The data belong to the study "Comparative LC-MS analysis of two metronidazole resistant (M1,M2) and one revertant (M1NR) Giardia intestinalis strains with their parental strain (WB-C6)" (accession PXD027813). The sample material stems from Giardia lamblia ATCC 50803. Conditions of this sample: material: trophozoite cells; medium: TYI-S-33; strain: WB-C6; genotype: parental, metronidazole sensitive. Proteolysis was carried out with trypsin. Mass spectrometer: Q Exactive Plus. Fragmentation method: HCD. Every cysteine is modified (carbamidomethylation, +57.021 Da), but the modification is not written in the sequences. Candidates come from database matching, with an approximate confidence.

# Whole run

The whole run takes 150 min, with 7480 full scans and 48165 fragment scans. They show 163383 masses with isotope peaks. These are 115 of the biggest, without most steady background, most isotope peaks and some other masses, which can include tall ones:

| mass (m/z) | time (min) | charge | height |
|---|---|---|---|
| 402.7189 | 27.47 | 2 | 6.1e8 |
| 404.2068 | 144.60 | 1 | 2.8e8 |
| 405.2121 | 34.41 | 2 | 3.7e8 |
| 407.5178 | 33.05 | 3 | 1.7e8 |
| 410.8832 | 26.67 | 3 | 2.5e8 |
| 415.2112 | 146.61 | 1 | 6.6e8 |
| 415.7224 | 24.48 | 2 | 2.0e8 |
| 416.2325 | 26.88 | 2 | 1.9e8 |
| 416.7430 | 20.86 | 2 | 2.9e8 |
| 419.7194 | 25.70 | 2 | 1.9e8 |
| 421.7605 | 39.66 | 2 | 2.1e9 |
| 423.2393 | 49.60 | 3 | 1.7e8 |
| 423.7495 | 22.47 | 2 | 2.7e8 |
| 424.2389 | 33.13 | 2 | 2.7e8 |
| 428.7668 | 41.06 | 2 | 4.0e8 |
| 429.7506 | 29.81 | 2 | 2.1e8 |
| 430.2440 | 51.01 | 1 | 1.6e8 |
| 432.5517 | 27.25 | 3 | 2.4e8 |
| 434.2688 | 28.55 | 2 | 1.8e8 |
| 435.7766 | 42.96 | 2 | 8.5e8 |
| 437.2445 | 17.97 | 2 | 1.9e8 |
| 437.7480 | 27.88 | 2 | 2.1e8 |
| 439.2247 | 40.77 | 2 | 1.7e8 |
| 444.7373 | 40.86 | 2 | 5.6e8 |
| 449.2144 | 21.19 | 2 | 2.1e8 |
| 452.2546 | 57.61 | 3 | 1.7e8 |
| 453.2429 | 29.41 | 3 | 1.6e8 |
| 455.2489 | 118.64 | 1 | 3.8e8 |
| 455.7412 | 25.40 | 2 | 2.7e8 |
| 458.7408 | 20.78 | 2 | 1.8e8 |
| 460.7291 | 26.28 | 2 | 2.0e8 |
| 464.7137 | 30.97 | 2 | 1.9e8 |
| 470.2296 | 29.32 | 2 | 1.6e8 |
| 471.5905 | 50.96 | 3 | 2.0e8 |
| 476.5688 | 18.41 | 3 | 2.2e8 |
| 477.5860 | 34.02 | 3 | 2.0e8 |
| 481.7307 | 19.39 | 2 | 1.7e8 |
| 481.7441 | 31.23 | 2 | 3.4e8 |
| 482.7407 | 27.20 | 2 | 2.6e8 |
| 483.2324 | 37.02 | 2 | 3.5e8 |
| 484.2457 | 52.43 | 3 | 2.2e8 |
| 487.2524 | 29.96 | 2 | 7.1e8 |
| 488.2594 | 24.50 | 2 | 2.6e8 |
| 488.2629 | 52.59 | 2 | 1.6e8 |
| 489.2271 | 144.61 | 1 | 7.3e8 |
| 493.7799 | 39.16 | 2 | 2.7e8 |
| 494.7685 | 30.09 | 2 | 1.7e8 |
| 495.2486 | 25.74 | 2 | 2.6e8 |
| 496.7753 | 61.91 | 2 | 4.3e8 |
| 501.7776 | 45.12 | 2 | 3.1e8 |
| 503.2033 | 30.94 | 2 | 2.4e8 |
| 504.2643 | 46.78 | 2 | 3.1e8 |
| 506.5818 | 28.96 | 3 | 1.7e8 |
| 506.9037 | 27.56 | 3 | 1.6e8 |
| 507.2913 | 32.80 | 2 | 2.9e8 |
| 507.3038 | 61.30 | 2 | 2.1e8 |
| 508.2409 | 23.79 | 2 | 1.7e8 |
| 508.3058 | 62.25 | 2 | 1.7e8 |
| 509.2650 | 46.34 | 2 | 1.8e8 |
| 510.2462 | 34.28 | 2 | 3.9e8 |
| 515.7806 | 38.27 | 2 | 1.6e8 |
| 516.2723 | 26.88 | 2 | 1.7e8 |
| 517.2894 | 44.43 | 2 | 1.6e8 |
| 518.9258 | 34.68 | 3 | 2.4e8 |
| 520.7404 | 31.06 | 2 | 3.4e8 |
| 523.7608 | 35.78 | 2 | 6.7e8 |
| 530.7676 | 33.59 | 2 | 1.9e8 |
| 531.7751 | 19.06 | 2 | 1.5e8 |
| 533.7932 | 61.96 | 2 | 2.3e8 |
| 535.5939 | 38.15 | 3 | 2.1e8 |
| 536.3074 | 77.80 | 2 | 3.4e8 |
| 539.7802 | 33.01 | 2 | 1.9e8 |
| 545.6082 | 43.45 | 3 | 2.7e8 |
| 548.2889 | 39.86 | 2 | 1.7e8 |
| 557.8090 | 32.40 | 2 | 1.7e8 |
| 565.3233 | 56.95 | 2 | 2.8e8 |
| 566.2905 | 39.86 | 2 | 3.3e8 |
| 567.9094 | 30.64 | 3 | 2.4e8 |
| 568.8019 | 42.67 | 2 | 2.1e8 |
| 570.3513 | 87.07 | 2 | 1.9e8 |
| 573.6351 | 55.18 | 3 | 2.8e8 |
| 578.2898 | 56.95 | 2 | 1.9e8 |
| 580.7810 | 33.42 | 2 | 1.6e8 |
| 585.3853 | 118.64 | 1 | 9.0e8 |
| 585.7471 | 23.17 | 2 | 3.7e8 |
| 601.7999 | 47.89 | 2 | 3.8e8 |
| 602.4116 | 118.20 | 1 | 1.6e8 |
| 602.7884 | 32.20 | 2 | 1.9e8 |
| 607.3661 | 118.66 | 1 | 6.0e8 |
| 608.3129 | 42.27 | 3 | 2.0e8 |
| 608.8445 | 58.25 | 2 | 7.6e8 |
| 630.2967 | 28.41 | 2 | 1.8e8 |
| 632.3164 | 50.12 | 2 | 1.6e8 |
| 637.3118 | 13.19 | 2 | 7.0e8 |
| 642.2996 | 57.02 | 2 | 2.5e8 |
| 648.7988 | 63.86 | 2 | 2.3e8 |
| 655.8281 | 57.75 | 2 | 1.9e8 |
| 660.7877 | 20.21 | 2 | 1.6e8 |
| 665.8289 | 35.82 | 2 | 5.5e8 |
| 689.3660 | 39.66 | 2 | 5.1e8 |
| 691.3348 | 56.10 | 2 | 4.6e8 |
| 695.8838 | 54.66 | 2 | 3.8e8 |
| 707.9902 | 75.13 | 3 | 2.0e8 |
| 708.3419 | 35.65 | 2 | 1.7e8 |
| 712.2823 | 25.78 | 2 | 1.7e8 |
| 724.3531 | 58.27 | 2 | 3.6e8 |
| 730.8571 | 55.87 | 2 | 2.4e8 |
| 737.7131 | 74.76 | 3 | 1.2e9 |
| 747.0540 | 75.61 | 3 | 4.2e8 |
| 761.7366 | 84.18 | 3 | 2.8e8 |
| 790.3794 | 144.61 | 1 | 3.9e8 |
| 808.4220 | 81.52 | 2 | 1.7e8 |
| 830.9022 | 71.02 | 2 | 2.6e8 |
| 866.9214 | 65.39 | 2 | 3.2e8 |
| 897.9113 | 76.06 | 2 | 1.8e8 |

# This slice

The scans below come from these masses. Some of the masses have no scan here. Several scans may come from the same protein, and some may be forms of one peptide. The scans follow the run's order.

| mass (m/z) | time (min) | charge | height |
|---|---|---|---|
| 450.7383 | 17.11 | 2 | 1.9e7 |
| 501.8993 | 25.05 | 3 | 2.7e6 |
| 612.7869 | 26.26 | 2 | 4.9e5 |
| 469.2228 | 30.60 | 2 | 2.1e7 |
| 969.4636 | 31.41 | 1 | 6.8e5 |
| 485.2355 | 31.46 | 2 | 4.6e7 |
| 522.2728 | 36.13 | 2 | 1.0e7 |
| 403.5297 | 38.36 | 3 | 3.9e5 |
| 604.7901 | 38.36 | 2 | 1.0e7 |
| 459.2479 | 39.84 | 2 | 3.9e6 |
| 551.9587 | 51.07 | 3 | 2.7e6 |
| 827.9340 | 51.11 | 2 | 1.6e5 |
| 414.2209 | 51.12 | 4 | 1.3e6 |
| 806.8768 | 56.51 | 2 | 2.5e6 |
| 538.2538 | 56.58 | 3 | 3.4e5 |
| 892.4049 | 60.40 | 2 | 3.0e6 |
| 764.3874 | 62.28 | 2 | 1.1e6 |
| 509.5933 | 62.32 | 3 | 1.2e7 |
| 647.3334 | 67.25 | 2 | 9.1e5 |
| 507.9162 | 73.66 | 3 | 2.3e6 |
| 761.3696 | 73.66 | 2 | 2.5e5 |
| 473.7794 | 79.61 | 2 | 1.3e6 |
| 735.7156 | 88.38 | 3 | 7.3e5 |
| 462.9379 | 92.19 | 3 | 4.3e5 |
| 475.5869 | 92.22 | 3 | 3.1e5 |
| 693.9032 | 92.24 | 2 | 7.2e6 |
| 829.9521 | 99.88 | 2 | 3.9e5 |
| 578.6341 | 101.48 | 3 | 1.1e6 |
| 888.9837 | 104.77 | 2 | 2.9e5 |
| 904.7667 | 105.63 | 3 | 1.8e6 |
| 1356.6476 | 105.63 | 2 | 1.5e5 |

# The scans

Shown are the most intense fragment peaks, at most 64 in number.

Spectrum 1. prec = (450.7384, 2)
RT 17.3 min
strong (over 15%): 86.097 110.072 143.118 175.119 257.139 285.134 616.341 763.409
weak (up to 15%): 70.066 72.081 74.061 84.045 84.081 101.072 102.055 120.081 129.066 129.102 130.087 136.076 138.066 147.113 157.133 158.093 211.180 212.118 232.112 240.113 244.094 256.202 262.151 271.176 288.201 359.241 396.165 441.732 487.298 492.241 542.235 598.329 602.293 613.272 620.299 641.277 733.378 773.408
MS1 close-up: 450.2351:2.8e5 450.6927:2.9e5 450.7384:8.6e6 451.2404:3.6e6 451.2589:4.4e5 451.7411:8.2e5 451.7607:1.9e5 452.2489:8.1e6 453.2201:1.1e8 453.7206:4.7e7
Ions assigned: y1 +R = 175.12; y2 +I = 288.20; y3 +A = 359.24; y4 +Q = 487.30; y5 +E = 616.34; y6 +F = 763.41; b2 +HF = 285.13; b4 +EQ = 542.24; b5 +A = 613.27; y1-NH3 = 158.09; y2-NH3 = 271.18; y5-H2O = 598.33; b3-H2O = 396.17; a2 = 257.14; p-H2O++ = 441.73; imm(E-H2O) = 84.05; imm(L/I) = 86.10; imm(Q) = 101.07; imm(E) = 102.06; imm(H) = 110.07; imm(F) = 120.08
Top candidate: HFEQAIR
How sure: high, 99%
Source protein: AAA family ATPase (GL50803_0016867, A8BUY7)

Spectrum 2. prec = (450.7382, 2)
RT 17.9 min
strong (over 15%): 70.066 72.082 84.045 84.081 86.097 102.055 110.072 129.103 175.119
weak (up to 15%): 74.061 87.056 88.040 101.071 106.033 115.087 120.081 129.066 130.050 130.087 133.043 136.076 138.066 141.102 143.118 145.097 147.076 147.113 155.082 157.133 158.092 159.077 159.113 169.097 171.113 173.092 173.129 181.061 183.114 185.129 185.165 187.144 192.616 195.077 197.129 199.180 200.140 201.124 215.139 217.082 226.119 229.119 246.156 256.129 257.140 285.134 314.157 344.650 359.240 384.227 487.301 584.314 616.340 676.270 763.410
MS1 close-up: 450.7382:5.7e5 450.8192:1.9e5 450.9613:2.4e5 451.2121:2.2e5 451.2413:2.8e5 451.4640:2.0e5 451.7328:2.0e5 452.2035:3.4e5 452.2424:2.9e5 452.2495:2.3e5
The same precursor as scan 1. The peaks in common include scan 1's b2, y1, y3, y4, y5 and y6.
Ions assigned: y1 +R = 175.12; y3 +AI = 359.24; y4 +Q = 487.30; y5 +E = 616.34; y6 +F = 763.41; b2 +HF = 285.13; y1-NH3 = 158.09; a2 = 257.14; imm(E-H2O) = 84.05; imm(L/I) = 86.10; imm(Q) = 101.07; imm(E) = 102.06; imm(H) = 110.07; imm(F) = 120.08
Top candidate: HFEQAIR
How sure: high, 98%
Source protein: AAA family ATPase (GL50803_0016867, A8BUY7)

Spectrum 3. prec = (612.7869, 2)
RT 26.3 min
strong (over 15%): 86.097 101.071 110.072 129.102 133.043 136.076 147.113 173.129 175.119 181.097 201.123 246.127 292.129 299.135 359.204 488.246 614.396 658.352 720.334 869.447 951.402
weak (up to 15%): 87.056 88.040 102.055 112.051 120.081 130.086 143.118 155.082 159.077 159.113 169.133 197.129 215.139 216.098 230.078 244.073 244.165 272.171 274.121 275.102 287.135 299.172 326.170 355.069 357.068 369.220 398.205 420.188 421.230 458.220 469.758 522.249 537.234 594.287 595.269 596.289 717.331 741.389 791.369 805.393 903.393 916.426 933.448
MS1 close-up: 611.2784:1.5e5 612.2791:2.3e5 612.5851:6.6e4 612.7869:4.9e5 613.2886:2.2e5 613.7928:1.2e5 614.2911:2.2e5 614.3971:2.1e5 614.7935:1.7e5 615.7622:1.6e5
Ions assigned: y1 +R = 175.12; y3 +PS = 359.20; y4 +E = 488.25; y6 +GI = 658.35; y7 +M(+15.99) = 805.39; y8 +Q = 933.45; b2 +YQ = 292.13; b3 +Q = 420.19; y7-CH4SO = 741.39; y8-CH4SO = 869.45; y8-NH3 = 916.43; y8-H2O++ = 458.22; y9-H2O++ = 522.25; b2-H2O = 274.12; b2-NH3 = 275.10; imm(L/I) = 86.10; imm(Q) = 101.07; imm(E) = 102.06; imm(Y) = 136.08
Top candidate: YQQM(+15.99)GIEPSR
How sure: high, 99%
Source protein: AAA family ATPase (GL50803_0016867, A8BUY7)

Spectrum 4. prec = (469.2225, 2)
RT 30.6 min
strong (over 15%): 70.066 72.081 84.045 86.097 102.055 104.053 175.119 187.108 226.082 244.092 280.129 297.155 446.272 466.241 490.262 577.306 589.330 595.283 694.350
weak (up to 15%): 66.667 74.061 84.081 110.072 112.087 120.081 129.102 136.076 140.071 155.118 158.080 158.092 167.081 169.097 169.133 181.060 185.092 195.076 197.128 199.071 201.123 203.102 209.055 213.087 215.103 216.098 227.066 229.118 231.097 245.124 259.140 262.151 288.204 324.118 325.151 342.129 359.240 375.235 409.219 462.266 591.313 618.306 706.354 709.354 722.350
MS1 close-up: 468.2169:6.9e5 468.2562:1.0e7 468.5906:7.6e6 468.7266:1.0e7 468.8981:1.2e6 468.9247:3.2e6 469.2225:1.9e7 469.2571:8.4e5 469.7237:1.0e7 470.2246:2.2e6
Ions assigned: y1 +R = 175.12; y2 +S = 262.15; y3 +F = 409.22; y4 +G = 466.24; y5 +E = 595.28; y6 +V = 694.35; b2 +EN = 244.09; y1-NH3 = 158.09; y2-NH3 = 245.12; b2-H2O = 226.08; b2-NH3 = 227.07; b3-H2O = 325.15; a1 = 102.06; a2 = 216.10; int(VE-CO) = 201.12; int(VE) = 229.12; imm(V) = 72.08; imm(E-H2O) = 84.05; imm(R-NH3) = 112.09; imm(F) = 120.08
Top candidate: ENVEGFSR
How sure: high, 99%
Source protein: AAA family ATPase (GL50803_0016867, A8BUY7)
Likely interfering peptide: KSTTEAPVVDVTR, charge 3, m/z 468.26; its peaks: y3 = 375.24; y4 = 490.26; y5 = 589.33; b6 = 618.31

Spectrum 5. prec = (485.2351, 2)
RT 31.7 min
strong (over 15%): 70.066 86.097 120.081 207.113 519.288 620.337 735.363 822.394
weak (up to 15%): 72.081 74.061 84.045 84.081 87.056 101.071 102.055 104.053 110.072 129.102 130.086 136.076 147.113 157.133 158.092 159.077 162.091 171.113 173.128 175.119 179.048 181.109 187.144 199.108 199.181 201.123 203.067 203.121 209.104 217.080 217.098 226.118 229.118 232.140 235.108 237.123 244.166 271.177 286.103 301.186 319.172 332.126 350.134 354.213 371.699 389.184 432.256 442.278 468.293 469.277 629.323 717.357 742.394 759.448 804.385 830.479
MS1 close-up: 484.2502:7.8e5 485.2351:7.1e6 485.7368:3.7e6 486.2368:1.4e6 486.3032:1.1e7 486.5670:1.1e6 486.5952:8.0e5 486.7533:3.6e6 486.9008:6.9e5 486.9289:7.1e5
Ions assigned: y1 +R = 175.12; y2 +G = 232.14; y3 +S = 319.17; y4 +I = 432.26; y5 +S = 519.29; y6 +T = 620.34; y7 +D = 735.36; y8 +S = 822.39; b2 +FS = 235.11; b3 +D = 350.13; y1-NH3 = 158.09; y7-H2O = 717.36; y8-H2O = 804.39; b2-H2O = 217.10; b3-H2O = 332.13; a2 = 207.11; int(SI-CO) = 173.13; int(SI) = 201.12; int(SD) = 203.07; int(DT) = 217.08; imm(T) = 74.06; imm(L/I) = 86.10; imm(F) = 120.08
Top candidate: FSDTSISGR
How sure: high, 99%
Source protein: AAA family ATPase (GL50803_0016867, A8BUY7)

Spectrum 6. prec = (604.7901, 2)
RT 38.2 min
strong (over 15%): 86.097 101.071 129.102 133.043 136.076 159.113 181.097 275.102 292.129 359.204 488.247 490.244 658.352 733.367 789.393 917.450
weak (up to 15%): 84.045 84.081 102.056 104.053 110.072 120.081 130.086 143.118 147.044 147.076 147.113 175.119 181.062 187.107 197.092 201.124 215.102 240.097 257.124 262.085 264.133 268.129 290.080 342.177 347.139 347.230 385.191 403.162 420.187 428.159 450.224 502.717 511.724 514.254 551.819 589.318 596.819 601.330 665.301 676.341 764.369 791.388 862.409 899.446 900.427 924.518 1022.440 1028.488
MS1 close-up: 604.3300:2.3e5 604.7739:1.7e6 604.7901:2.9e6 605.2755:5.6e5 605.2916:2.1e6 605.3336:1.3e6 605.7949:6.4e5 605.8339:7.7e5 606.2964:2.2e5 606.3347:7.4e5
Relative to scan 3, this peptide measures about 15.99 Da lighter. Recurring here: scan 3's b2, b3, y1, y3, y4 and y6. Moved by the same mass: scan 3's y7 to 789.39, y8 to 917.45.
Ions assigned: y1 +R = 175.12; y3 +PS = 359.20; y4 +E = 488.25; y5 +I = 601.33; y6 +G = 658.35; y7 +M = 789.39; y8 +Q = 917.45; b2 +YQ = 292.13; b3 +Q = 420.19; y3-NH3 = 342.18; y8-H2O = 899.45; y8-NH3 = 900.43; y8-H2O++ = 450.22; y9-NH3 = 1028.49; y9-H2O++ = 514.25; b2-NH3 = 275.10; b3-NH3 = 403.16; a2 = 264.13; int(QQ) = 257.12; imm(E-H2O) = 84.05; imm(L/I) = 86.10; imm(Q) = 101.07; imm(E) = 102.06; imm(M) = 104.05; imm(Y) = 136.08
Top candidate: YQQMGIEPSR
How sure: high, 99%
Source protein: AAA family ATPase (GL50803_0016867, A8BUY7)
Likely interfering peptide: SVCEGSVPSMR, charge 2, m/z 604.77; its peaks: b2 = 187.11; b3 = 347.14; y4 = 490.24; y6 = 676.34; y7 = 733.37; y8 = 862.41; y9 = 1022.44

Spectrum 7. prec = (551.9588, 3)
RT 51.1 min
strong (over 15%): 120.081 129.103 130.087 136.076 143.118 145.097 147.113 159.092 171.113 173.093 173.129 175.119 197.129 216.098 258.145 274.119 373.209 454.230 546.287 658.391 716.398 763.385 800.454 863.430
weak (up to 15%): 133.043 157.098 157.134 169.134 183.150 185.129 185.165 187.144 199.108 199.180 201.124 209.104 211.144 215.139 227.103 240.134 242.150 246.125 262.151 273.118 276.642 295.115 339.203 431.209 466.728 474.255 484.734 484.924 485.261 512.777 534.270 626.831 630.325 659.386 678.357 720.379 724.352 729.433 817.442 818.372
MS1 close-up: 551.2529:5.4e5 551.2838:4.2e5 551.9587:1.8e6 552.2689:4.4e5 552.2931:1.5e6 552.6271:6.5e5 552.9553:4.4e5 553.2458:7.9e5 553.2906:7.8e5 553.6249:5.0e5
Ions assigned: y1 +K = 147.11; y3 +PE = 373.21; y4 +T = 474.26; y8 = 800.45; y10++ +SH = 512.78; y12++ +LD = 626.83; y14++ +SW = 763.39; b5 = 630.33; b9++ = 484.73; b10++ +V = 534.27; y1-H2O = 129.10; y1-NH3 = 130.09; y2-H2O = 258.15; b2-NH3 = 199.11; p-NH3+++ = 546.29; imm(W) = 159.09
Top candidate: KSWLDSHGGVLTPEK
How sure: high, 99%
Source protein: AAA family ATPase (GL50803_0016867, A8BUY7)

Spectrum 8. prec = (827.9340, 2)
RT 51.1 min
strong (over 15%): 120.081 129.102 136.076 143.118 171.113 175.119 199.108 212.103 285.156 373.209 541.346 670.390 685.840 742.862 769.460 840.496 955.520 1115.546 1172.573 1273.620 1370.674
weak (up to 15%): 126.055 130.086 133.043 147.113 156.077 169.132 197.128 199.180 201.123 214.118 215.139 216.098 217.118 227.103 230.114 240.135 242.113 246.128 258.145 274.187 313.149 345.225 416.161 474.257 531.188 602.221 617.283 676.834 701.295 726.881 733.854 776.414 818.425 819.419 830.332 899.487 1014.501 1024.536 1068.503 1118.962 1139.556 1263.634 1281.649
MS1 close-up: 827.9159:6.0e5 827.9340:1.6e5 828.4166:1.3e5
Ions assigned: y1 +K = 147.11; y3 +PE = 373.21; y4 +T = 474.26; y10 = 1024.54; y11 +D = 1139.56; b12 = 1281.65; y1-H2O = 129.10; y1-NH3 = 130.09; y2-H2O = 258.15; b2-NH3 = 199.11; b12-H2O = 1263.63; p-H2O++ = 818.43
Top candidate: KSWLDSHGGVLTPEK at M+1
How sure: low, 50%
Source protein: AAA family ATPase (GL50803_0016867, A8BUY7), if the peptide is right

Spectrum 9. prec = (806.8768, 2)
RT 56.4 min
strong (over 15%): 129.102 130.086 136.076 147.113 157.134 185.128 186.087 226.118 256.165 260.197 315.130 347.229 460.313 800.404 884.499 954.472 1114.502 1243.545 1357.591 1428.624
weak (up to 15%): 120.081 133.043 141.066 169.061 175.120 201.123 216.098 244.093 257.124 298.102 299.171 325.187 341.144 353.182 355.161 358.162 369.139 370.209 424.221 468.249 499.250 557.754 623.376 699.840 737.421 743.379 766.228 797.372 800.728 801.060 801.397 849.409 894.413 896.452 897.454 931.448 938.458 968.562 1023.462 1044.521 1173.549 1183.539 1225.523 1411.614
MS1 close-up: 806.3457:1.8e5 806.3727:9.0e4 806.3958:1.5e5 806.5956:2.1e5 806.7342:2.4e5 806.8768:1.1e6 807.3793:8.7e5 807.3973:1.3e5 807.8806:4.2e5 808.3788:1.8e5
Ions assigned: y1 +K = 147.11; y2 +I = 260.20; y3 +S = 347.23; y4 +I = 460.31; y5 +Y = 623.38; y6 +N = 737.42; y7 +C = 897.45; y8 +G = 954.47; y9 +C = 1114.50; y9++ = 557.75; y10 +E = 1243.55; y11 +N = 1357.59; y12 +A = 1428.62; b2 +AI = 185.13; b3 +A = 256.17; b4 +N = 370.21; b5 +E = 499.25; y1-H2O = 129.10; y1-NH3 = 130.09; y10-H2O = 1225.52; b4-NH3 = 353.18; a2 = 157.13; int(AN) = 186.09; int(IS) = 201.12; int(NE-CO) = 216.10; int(NE) = 244.09; int(IAN) = 299.17; int(ANE) = 315.13; imm(C(cam)) = 133.04; imm(Y) = 136.08
Top candidate: AIANECGCNYISIK
How sure: high, 99%
Source protein: AAA family ATPase (GL50803_0016867, A8BUY7)

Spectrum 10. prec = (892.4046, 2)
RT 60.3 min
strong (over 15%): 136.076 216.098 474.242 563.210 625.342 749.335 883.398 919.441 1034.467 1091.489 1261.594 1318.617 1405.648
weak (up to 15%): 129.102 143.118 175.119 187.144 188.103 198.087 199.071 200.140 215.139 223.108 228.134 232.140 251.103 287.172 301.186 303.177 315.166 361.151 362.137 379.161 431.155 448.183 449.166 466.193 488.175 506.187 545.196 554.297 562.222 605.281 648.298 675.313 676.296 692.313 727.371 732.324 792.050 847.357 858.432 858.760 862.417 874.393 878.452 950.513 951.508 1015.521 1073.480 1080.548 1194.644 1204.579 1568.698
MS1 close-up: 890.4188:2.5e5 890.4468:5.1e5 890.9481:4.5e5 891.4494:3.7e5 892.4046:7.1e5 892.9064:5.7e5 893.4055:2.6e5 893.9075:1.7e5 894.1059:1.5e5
Ions assigned: y1 +R = 175.12; y2 +G = 232.14; y3 +A = 303.18; y5 +GN = 474.24; y6 +M = 605.28; y7 +S = 692.31; y8 +G = 749.34; y9 +L = 862.42; y10 +G = 919.44; y11 +D = 1034.47; y12 +G = 1091.49; y13 +I = 1204.58; y14 +G = 1261.59; y15 +G = 1318.62; y16 +S = 1405.65; y17 +Y = 1568.70; b2 +QS = 216.10; b3 +Y = 379.16; b4 +S = 466.19; y12-H2O = 1073.48; b2-H2O = 198.09; b2-NH3 = 199.07; b3-H2O = 361.15; b3-NH3 = 362.14; b4-H2O = 448.18; b4-NH3 = 449.17; b5-NH3 = 506.19; b6-H2O = 562.22; b6-NH3 = 563.21; b7-H2O = 675.31; b7-NH3 = 676.30; b8-H2O = 732.32; b9-H2O = 847.36; a2 = 188.10; p-H2O++ = 883.40; int(SY-CO) = 223.11; int(GGI) = 228.13; int(SY) = 251.10; int(SGGI) = 315.17; imm(Y) = 136.08
Top candidate: QSYSGGIGDGLGSMGNAGR
How sure: high, 99%
Source protein: AAA family ATPase (GL50803_0016867, A8BUY7)

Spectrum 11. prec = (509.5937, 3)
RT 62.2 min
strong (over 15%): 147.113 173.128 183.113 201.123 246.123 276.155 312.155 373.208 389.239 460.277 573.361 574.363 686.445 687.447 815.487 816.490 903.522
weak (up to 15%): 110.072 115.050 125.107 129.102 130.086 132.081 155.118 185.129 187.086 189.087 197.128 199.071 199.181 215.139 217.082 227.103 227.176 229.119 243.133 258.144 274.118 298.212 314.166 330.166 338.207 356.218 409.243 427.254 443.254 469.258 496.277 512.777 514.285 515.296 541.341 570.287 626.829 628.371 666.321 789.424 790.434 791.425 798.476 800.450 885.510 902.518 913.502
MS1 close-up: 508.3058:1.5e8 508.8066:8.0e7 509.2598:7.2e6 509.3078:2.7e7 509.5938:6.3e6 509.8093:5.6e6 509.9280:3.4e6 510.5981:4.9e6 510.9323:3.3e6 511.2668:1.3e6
Ions assigned: y1 +K = 147.11; y2 +E = 276.16; y3 +P = 373.21; y8 = 800.45; y9++ +H = 469.26; y10++ +S = 512.78; y11++ +D = 570.29; y12++ +L = 626.83; b2 +SW = 274.12; y1-H2O = 129.10; y1-NH3 = 130.09; y2-H2O = 258.14; y4-NH3++ = 229.12; a2 = 246.12; imm(H) = 110.07
Top candidate: SWLDSHGGVLTPEK at M+1
How sure: high, 99%
Source protein: AAA family ATPase (GL50803_0016867, A8BUY7)

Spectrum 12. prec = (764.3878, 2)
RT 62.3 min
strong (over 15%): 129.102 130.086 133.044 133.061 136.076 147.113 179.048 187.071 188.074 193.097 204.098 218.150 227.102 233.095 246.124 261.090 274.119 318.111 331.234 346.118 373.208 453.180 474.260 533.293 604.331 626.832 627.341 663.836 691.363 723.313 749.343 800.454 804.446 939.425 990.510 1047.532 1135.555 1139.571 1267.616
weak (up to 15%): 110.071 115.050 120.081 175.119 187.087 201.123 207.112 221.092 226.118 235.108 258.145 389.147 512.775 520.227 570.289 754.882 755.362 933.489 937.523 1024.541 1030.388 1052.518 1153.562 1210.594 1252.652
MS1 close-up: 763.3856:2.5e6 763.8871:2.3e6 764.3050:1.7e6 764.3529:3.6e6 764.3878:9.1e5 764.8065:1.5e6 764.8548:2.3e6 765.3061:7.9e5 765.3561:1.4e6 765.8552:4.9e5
Ions assigned: y1 +K = 147.11; y3 +PE = 373.21; y4 +T = 474.26; y8 = 800.45; y10 +SH = 1024.54; y10++ = 512.78; y11 +D = 1139.57; y11++ = 570.29; y12 +L = 1252.65; y12++ = 626.83; b2 +SW = 274.12; b9 = 939.43; b10 +L = 1052.52; b11 +T = 1153.56; y1-H2O = 129.10; y1-NH3 = 130.09; y2-H2O = 258.15; b11-H2O = 1135.56; a2 = 246.12; imm(H) = 110.07
Top candidate: SWLDSHGGVLTPEK at M+2
How sure: high, 99%
Source protein: AAA family ATPase (GL50803_0016867, A8BUY7)

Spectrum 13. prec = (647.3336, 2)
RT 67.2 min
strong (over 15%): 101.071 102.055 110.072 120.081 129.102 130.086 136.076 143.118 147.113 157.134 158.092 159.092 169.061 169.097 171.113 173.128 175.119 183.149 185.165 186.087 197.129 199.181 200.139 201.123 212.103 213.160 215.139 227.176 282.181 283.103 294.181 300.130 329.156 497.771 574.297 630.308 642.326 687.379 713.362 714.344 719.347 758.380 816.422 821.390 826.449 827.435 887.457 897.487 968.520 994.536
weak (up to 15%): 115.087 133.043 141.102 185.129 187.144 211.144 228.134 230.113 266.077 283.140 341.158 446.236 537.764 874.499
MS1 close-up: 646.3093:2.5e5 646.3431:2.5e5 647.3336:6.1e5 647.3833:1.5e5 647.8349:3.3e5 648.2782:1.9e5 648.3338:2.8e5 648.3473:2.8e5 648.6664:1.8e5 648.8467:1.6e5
Ions assigned: y1 +K = 147.11; y2 +F = 294.18; y5 +NFS = 642.33; y6 +A = 713.36; y7 +I = 826.45; y8 +A = 897.49; y9 +P = 994.54; y9++ = 497.77; b2 +NA = 186.09; b3 +N = 300.13; y1-H2O = 129.10; y1-NH3 = 130.09; b2-NH3 = 169.06; b3-NH3 = 283.10; a2 = 158.09; int(PAI) = 282.18; int(ANP) = 283.14; imm(F) = 120.08
Top candidate: NANPAIANFSFK
How sure: high, 99%
Source protein: AAA family ATPase (GL50803_0016867, A8BUY7)

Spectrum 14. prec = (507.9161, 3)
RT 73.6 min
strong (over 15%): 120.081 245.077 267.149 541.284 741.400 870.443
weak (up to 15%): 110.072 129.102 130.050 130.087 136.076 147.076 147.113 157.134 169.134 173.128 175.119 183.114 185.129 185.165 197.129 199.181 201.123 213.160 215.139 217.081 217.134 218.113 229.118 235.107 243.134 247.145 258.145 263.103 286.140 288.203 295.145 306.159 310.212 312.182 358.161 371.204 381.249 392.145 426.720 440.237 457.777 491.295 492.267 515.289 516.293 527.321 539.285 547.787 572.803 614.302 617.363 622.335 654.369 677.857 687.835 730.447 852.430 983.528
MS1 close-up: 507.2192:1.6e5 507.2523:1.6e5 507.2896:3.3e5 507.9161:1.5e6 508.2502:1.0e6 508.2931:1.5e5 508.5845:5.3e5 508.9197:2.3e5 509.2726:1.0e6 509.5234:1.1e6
Ions assigned: y1 +R = 175.12; y3 +QH = 440.24; y4 +T = 541.28; y5 +I = 654.37; y6 +S = 741.40; y6++ = 371.20; y7 +E = 870.44; y8 +I = 983.53; y8++ = 492.27; y10++ +DE = 614.30; y11++ +F = 687.84; b2 +FF = 295.15; y7-H2O = 852.43; y7-H2O++ = 426.72; y9-H2O++ = 547.79; a2 = 267.15; int(SI-CO) = 173.13; int(SI-H2O) = 183.11; int(IT-H2O) = 197.13; int(SI) = 201.12; int(IT) = 215.14; int(ES) = 217.08; int(FD-CO) = 235.11; int(EI) = 243.13; int(DE) = 245.08; int(FD) = 263.10; int(DEI) = 358.16; int(FDE) = 392.15; imm(H) = 110.07; imm(F) = 120.08
Top candidate: FFDEIESITQHR
How sure: high, 99%
Source protein: AAA family ATPase (GL50803_0016867, A8BUY7)

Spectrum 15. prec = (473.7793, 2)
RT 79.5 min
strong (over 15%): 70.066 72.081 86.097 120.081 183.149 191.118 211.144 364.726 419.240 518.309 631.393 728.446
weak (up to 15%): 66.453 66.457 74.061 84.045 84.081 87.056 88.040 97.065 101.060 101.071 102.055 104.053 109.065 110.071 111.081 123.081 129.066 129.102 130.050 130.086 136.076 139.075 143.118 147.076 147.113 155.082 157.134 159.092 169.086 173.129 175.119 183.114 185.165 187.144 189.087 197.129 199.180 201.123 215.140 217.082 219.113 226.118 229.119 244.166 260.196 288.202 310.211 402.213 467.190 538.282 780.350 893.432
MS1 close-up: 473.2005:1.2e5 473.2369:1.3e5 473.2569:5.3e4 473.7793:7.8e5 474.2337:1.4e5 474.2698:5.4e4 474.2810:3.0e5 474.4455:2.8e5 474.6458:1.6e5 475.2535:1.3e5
Ions assigned: y1 +R = 175.12; y3 +PF = 419.24; y4 +V = 518.31; y5 +L = 631.39; y6 +P = 728.45; y6++ = 364.73; b2 +AF = 219.11; y3-NH3 = 402.21; a2 = 191.12; int(PL-CO) = 183.15; int(VP) = 197.13; int(PL) = 211.14; int(PLV) = 310.21; imm(P) = 70.07; imm(V) = 72.08; imm(L/I) = 86.10; imm(F) = 120.08
Top candidate: AFPLVPFR
How sure: high, 98%
Source protein: Uncharacterized protein (GL50803_0011749, A8B8U5)

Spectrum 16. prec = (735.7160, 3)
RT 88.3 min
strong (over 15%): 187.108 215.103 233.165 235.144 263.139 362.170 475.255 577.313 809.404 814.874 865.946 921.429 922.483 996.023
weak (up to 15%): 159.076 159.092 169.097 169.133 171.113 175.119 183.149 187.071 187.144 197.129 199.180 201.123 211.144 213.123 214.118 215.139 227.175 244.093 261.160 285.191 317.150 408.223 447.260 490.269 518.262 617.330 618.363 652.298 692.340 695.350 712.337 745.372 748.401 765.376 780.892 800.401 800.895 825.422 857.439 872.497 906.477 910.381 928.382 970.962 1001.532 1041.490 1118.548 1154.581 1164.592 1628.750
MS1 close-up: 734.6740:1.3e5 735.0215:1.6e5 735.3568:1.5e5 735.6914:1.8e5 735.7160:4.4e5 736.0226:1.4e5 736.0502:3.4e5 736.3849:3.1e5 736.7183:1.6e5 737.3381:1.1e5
Ions assigned: y1 +R = 175.12; y5 = 577.31; y6 +D = 692.34; y8 +TI = 906.48; y10 +PD = 1118.55; y13++ +TNR = 745.37; y14++ +A = 780.89; y15++ +G = 809.40; y16++ +I = 865.95; y17++ +I = 922.48; y18++ +F = 996.02; b2 +DV = 215.10; b3 +F = 362.17; b4 +I = 475.26; y15-H2O++ = 800.40; y15-NH3++ = 800.90; y16-NH3++ = 857.44; b14-H2O++ = 748.40; a2 = 187.11; a4 = 447.26; int(SA) = 159.08; int(IG) = 171.11; int(TI-CO) = 187.14; int(TI-H2O) = 197.13; int(II-CO) = 199.18; int(TI) = 215.14; int(II) = 227.18; int(FI-CO) = 233.17; int(FI) = 261.16
Top candidate: DVFIIGATNRPDTIDSALMR
How sure: high, 99%
Source protein: AAA family ATPase (GL50803_0016867, A8BUY7)

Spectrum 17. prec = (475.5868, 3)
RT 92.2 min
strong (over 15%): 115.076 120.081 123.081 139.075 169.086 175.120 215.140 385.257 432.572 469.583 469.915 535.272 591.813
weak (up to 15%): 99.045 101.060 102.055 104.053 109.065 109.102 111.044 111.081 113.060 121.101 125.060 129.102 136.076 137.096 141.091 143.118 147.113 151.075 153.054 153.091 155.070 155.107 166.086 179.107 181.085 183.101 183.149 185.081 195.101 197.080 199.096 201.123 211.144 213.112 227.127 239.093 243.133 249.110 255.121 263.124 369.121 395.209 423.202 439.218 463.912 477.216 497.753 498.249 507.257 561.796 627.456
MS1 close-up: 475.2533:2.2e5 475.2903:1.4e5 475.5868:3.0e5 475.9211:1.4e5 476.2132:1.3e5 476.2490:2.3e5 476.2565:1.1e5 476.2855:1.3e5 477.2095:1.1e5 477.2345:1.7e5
Ions assigned: none
Top candidate: no confident match

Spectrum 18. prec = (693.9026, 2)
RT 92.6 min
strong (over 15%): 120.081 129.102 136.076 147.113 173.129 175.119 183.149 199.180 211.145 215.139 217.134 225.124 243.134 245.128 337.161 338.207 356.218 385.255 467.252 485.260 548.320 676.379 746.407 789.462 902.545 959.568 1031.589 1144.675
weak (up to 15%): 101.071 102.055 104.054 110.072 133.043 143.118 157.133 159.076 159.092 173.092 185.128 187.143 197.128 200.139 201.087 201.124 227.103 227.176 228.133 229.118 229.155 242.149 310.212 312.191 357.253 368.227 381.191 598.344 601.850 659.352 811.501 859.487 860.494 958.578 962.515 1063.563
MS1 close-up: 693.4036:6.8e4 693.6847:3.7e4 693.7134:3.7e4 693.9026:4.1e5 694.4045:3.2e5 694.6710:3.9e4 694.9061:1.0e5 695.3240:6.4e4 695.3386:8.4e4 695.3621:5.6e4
Ions assigned: y1 +R = 175.12; y3 +PI = 385.26; y4 +Y = 548.32; y5 +Q = 676.38; y6 +I = 789.46; y7 +L = 902.55; y8 +E = 1031.59; y9 +I = 1144.68; b2 +EL = 243.13; b3 +I = 356.22; b4 +E = 485.26; b5 +L = 598.34; y3-NH3 = 368.23; y5-NH3 = 659.35; b2-H2O = 225.12; b3-H2O = 338.21; b4-H2O = 467.25; a1 = 102.06; a2 = 215.14; int(PI-CO) = 183.15; int(LI-CO) = 199.18; int(PI) = 211.15; int(LI) = 227.18; int(IQ) = 242.15; imm(Q) = 101.07; imm(Y) = 136.08
Top candidate: ELIELIQYPIR
How sure: high, 99%
Source protein: AAA family ATPase (GL50803_0016867, A8BUY7)

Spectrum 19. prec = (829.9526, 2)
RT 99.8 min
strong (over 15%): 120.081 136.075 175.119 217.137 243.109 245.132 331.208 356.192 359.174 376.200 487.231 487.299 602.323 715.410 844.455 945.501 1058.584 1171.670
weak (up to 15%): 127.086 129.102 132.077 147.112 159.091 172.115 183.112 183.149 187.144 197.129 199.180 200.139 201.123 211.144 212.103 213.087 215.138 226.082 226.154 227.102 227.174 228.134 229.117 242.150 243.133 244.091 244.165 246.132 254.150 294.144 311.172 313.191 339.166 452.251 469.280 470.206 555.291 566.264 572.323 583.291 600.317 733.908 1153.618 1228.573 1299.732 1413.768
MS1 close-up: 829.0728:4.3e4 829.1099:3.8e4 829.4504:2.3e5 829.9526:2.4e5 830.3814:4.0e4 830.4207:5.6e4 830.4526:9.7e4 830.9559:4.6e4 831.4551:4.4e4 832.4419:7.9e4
Ions assigned: y1 +R = 175.12; y3 +GV = 331.21; y5 +GV = 487.30; y6 +D = 602.32; y7 +L = 715.41; y8 +E = 844.46; y9 +T = 945.50; y10 +L = 1058.58; y11 +I = 1171.67; y12 +Q = 1299.73; y13 +N = 1413.77; b2 +ML = 245.13; b3 +N = 359.17; b4 +Q = 487.23; b5 +I = 600.32; b4-NH3 = 470.21; b5-NH3 = 583.29; a2 = 217.14; a5 = 572.32; int(LT-CO) = 187.14; int(LT-H2O) = 197.13; int(IL-CO) = 199.18; int(LN-CO) = 200.14; int(LD-CO) = 201.12; int(LT) = 215.14; int(IL) = 227.17; int(LN) = 228.13; int(LD) = 229.12; int(QI) = 242.15; int(NQ) = 243.11; int(EL) = 243.13; int(LNQ) = 356.19; int(LNQI) = 469.28
Top candidate: MLNQILTELDGVGVR at M+1
How sure: high, 99%
Source protein: AAA family ATPase (GL50803_0016867, A8BUY7)

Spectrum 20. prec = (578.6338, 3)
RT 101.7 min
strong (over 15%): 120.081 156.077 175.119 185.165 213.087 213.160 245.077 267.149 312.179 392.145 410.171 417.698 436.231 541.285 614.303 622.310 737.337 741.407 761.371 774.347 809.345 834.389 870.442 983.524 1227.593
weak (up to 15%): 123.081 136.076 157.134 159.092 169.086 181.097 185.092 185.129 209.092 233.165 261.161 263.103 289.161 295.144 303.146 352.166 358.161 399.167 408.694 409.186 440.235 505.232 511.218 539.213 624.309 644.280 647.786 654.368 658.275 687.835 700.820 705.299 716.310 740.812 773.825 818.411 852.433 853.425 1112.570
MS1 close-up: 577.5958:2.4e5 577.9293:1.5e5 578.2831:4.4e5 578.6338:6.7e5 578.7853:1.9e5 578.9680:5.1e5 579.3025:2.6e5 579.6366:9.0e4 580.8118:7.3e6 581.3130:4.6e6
Compared with scan 14, the neutral mass is about 212.15 Da heavier. Shared peaks include that scan's y3, y4, y5, y6, y7, y8, y10++ and y11++.
Ions assigned: y1 +R = 175.12; y2 +H = 312.18; y3 +Q = 440.24; y4 +T = 541.29; y5 +I = 654.37; y6 +S = 741.41; y7 +E = 870.44; y8 +I = 983.52; y9 +E = 1112.57; y10 +D = 1227.59; y10++ = 614.30; y11++ +F = 687.84; y12++ +F = 761.37; b2 +VL = 213.16; y7-H2O = 852.43; a2 = 185.17; int(LF-CO) = 233.17; int(DE) = 245.08; int(LF) = 261.16; int(FD) = 263.10; int(FF-CO) = 267.15; int(FF) = 295.14; int(DEI) = 358.16; int(FDE) = 392.15; int(FFD) = 410.17; int(FDEI) = 505.23; int(FFDE) = 539.21; imm(F) = 120.08
Top candidate: VLFFDEIESITQHR
How sure: high, 99%
Source protein: AAA family ATPase (GL50803_0016867, A8BUY7)

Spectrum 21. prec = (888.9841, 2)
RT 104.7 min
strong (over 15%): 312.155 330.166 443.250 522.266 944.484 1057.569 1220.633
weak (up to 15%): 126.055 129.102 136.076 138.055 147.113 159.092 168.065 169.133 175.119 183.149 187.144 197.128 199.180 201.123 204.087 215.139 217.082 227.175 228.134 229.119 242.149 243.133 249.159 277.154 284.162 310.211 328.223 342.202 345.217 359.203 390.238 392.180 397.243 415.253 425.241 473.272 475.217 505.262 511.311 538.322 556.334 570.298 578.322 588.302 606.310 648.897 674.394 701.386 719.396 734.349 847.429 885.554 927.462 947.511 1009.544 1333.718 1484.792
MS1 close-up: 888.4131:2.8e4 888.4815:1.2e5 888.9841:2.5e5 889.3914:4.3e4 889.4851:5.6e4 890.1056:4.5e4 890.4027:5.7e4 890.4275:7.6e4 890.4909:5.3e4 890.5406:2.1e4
Ions assigned: y1 +R = 175.12; y3 +PS = 359.20; y4 +Y = 522.27; y6 +PD = 734.35; y7 +L = 847.43; y8 +P = 944.48; y9 +I = 1057.57; y10 +Y = 1220.63; y11 +I = 1333.72; b2 +LD = 229.12; b3 +T = 330.17; b4 +L = 443.25; b5 +I = 556.33; b6 +Y = 719.40; y8-NH3 = 927.46; b3-H2O = 312.16; b4-H2O = 425.24; b5-H2O = 538.32; b6-H2O = 701.39; a2 = 201.12; a4 = 415.25; int(TL-CO) = 187.14; int(TL-H2O) = 197.13; int(LI-CO) = 199.18; int(TL) = 215.14; int(DT) = 217.08; int(LI) = 227.18; int(IY-CO) = 249.16; int(IY) = 277.15; int(TLI-H2O) = 310.21; int(TLI) = 328.22; int(LIY) = 390.24; imm(Y) = 136.08
Top candidate: LDTLIYIPLPDYPSR at M+1
How sure: high, 99%
Source protein: AAA family ATPase (GL50803_0016867, A8BUY7)

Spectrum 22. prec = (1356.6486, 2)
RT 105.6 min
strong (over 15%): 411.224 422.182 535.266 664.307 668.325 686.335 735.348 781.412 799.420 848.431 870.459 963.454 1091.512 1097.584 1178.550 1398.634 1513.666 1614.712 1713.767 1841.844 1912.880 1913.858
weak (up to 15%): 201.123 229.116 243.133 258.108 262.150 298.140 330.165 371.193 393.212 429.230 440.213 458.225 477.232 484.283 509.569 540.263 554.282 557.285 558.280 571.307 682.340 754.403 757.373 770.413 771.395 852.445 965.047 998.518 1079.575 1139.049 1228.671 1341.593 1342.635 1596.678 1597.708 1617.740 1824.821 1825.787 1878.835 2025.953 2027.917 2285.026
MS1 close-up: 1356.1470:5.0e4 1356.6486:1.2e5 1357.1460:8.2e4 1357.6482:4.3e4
Ions assigned: y2 +SR = 262.15; y3 +C = 422.18; y4 +I = 535.27; y5 +E = 664.31; y6 +A = 735.35; y7 +L = 848.43; y8 +D = 963.45; y10 +GA = 1091.51; y11 +S = 1178.55; y12 +Y = 1341.59; y13 +G = 1398.63; y14 +D = 1513.67; y15 +T = 1614.71; y16 +V = 1713.77; y17 +Q = 1841.84; y18 +A = 1912.88; y19 +I = 2025.95; b2 +EV = 229.12; b4 +SL = 429.23; b5 +E = 558.28; b6 +Q = 686.34; b7 +I = 799.42; b8 +A = 870.46; b9 +Q = 998.52; b10 +V = 1097.58; y15-H2O = 1596.68; y17-NH3 = 1824.82; b3-H2O = 298.14; b4-H2O = 411.22; b5-H2O = 540.26; b6-H2O = 668.33; b7-H2O = 781.41; b8-H2O = 852.45; b10-H2O = 1079.58; a2 = 201.12; int(LE) = 243.13; int(EQ) = 258.11; int(SLE) = 330.17; int(LEQ) = 371.19; int(SLEQ) = 458.23
Top candidate: EVSLEQIAQVTDGYSGADLAEICSR at M+1
How sure: high, 99%
Source protein: AAA family ATPase (GL50803_0016867, A8BUY7)

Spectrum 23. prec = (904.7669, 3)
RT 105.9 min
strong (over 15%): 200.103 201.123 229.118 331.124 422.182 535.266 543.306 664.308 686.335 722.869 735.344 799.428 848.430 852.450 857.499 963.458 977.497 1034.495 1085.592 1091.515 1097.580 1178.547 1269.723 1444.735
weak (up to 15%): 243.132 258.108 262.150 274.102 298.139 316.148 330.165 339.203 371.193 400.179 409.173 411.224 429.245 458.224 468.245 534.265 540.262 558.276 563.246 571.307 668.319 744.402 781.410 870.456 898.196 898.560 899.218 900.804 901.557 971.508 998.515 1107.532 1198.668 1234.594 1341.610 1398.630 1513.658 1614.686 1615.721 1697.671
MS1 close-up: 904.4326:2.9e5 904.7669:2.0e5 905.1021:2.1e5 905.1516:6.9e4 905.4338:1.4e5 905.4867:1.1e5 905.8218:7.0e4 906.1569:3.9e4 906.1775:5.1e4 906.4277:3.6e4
Ions assigned: y2 +SR = 262.15; y3 +C = 422.18; y4 +I = 535.27; y5 +E = 664.31; y6 +A = 735.34; y7 +L = 848.43; y8 +D = 963.46; y9 +A = 1034.50; y10 +G = 1091.52; y11 +S = 1178.55; y12 +Y = 1341.61; y13 +G = 1398.63; y14 +D = 1513.66; b2 +EV = 229.12; b3 +S = 316.15; b5 +LE = 558.28; b6 +Q = 686.34; b8 +IA = 870.46; b9 +Q = 998.52; b10 +V = 1097.58; b3-H2O = 298.14; b4-H2O = 411.22; b5-H2O = 540.26; b6-H2O = 668.32; b7-H2O = 781.41; b8-H2O = 852.45; a2 = 201.12; int(AQ) = 200.10; int(LE) = 243.13; int(EQ) = 258.11; int(TDG) = 274.10; int(SLE) = 330.17; int(SGAD) = 331.12; int(LEQ) = 371.19; int(SLEQ) = 458.22
Top candidate: EVSLEQIAQVTDGYSGADLAEICSR at M+1
How sure: high, 99%
Source protein: AAA family ATPase (GL50803_0016867, A8BUY7)

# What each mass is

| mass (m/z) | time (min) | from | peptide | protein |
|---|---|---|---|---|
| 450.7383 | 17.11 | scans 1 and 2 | HFEQAIR | AAA family ATPase (A8BUY7) |
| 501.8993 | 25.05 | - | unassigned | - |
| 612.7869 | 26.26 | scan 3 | YQQM(+15.99)GIEPSR | AAA family ATPase (A8BUY7) |
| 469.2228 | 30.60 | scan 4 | ENVEGFSR | AAA family ATPase (A8BUY7) |
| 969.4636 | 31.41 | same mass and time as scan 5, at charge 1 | FSDTSISGR | AAA family ATPase (A8BUY7) |
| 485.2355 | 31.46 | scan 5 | FSDTSISGR | AAA family ATPase (A8BUY7) |
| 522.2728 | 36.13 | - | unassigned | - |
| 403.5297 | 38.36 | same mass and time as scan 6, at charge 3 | YQQMGIEPSR | AAA family ATPase (A8BUY7) |
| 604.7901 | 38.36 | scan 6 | YQQMGIEPSR | AAA family ATPase (A8BUY7) |
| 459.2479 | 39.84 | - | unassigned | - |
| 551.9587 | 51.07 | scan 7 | KSWLDSHGGVLTPEK | AAA family ATPase (A8BUY7) |
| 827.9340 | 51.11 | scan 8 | KSWLDSHGGVLTPEK at M+1 (only a guess) | AAA family ATPase (A8BUY7), if the peptide is right |
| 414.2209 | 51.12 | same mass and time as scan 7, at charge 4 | KSWLDSHGGVLTPEK | AAA family ATPase (A8BUY7) |
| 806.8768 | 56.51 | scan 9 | AIANECGCNYISIK | AAA family ATPase (A8BUY7) |
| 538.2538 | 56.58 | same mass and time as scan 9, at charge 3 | AIANECGCNYISIK | AAA family ATPase (A8BUY7) |
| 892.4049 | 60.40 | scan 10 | QSYSGGIGDGLGSMGNAGR | AAA family ATPase (A8BUY7) |
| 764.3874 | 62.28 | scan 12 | SWLDSHGGVLTPEK at M+2 | AAA family ATPase (A8BUY7) |
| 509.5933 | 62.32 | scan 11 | SWLDSHGGVLTPEK at M+1 | AAA family ATPase (A8BUY7) |
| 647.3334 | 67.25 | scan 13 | NANPAIANFSFK | AAA family ATPase (A8BUY7) |
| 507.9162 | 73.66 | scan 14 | FFDEIESITQHR | AAA family ATPase (A8BUY7) |
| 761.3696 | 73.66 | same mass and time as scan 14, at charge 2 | FFDEIESITQHR | AAA family ATPase (A8BUY7) |
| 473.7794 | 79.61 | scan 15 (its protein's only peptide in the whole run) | AFPLVPFR | Uncharacterized protein (A8B8U5) (rests on one peptide) |
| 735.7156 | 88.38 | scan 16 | DVFIIGATNRPDTIDSALMR | AAA family ATPase (A8BUY7) |
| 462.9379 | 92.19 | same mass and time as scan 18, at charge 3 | ELIELIQYPIR | AAA family ATPase (A8BUY7) |
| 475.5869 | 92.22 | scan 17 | unassigned | - |
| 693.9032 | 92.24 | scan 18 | ELIELIQYPIR | AAA family ATPase (A8BUY7) |
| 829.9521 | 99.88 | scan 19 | MLNQILTELDGVGVR at M+1 | AAA family ATPase (A8BUY7) |
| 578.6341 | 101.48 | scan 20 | VLFFDEIESITQHR | AAA family ATPase (A8BUY7) |
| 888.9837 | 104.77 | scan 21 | LDTLIYIPLPDYPSR at M+1 | AAA family ATPase (A8BUY7) |
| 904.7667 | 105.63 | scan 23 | EVSLEQIAQVTDGYSGADLAEICSR at M+1 | AAA family ATPase (A8BUY7) |
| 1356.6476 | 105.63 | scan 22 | EVSLEQIAQVTDGYSGADLAEICSR at M+1 | AAA family ATPase (A8BUY7) |

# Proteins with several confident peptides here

- Scans 1, 2, 3, 4, 5, 6, 7, 9, 10, 11, 12, 13, 14, 16, 18, 19, 20, 21, 22 and 23: 16 peptides of AAA family ATPase (GL50803_0016867, A8BUY7). These scans cover residues 517-527, 532-541, 559-572, 602-615, 629-643, 645-664, 668-682, 699-723, 731-738, 748-762, 777-792, 811-829 and 831-842 of its 870 residues. Scan 8 may belong here too.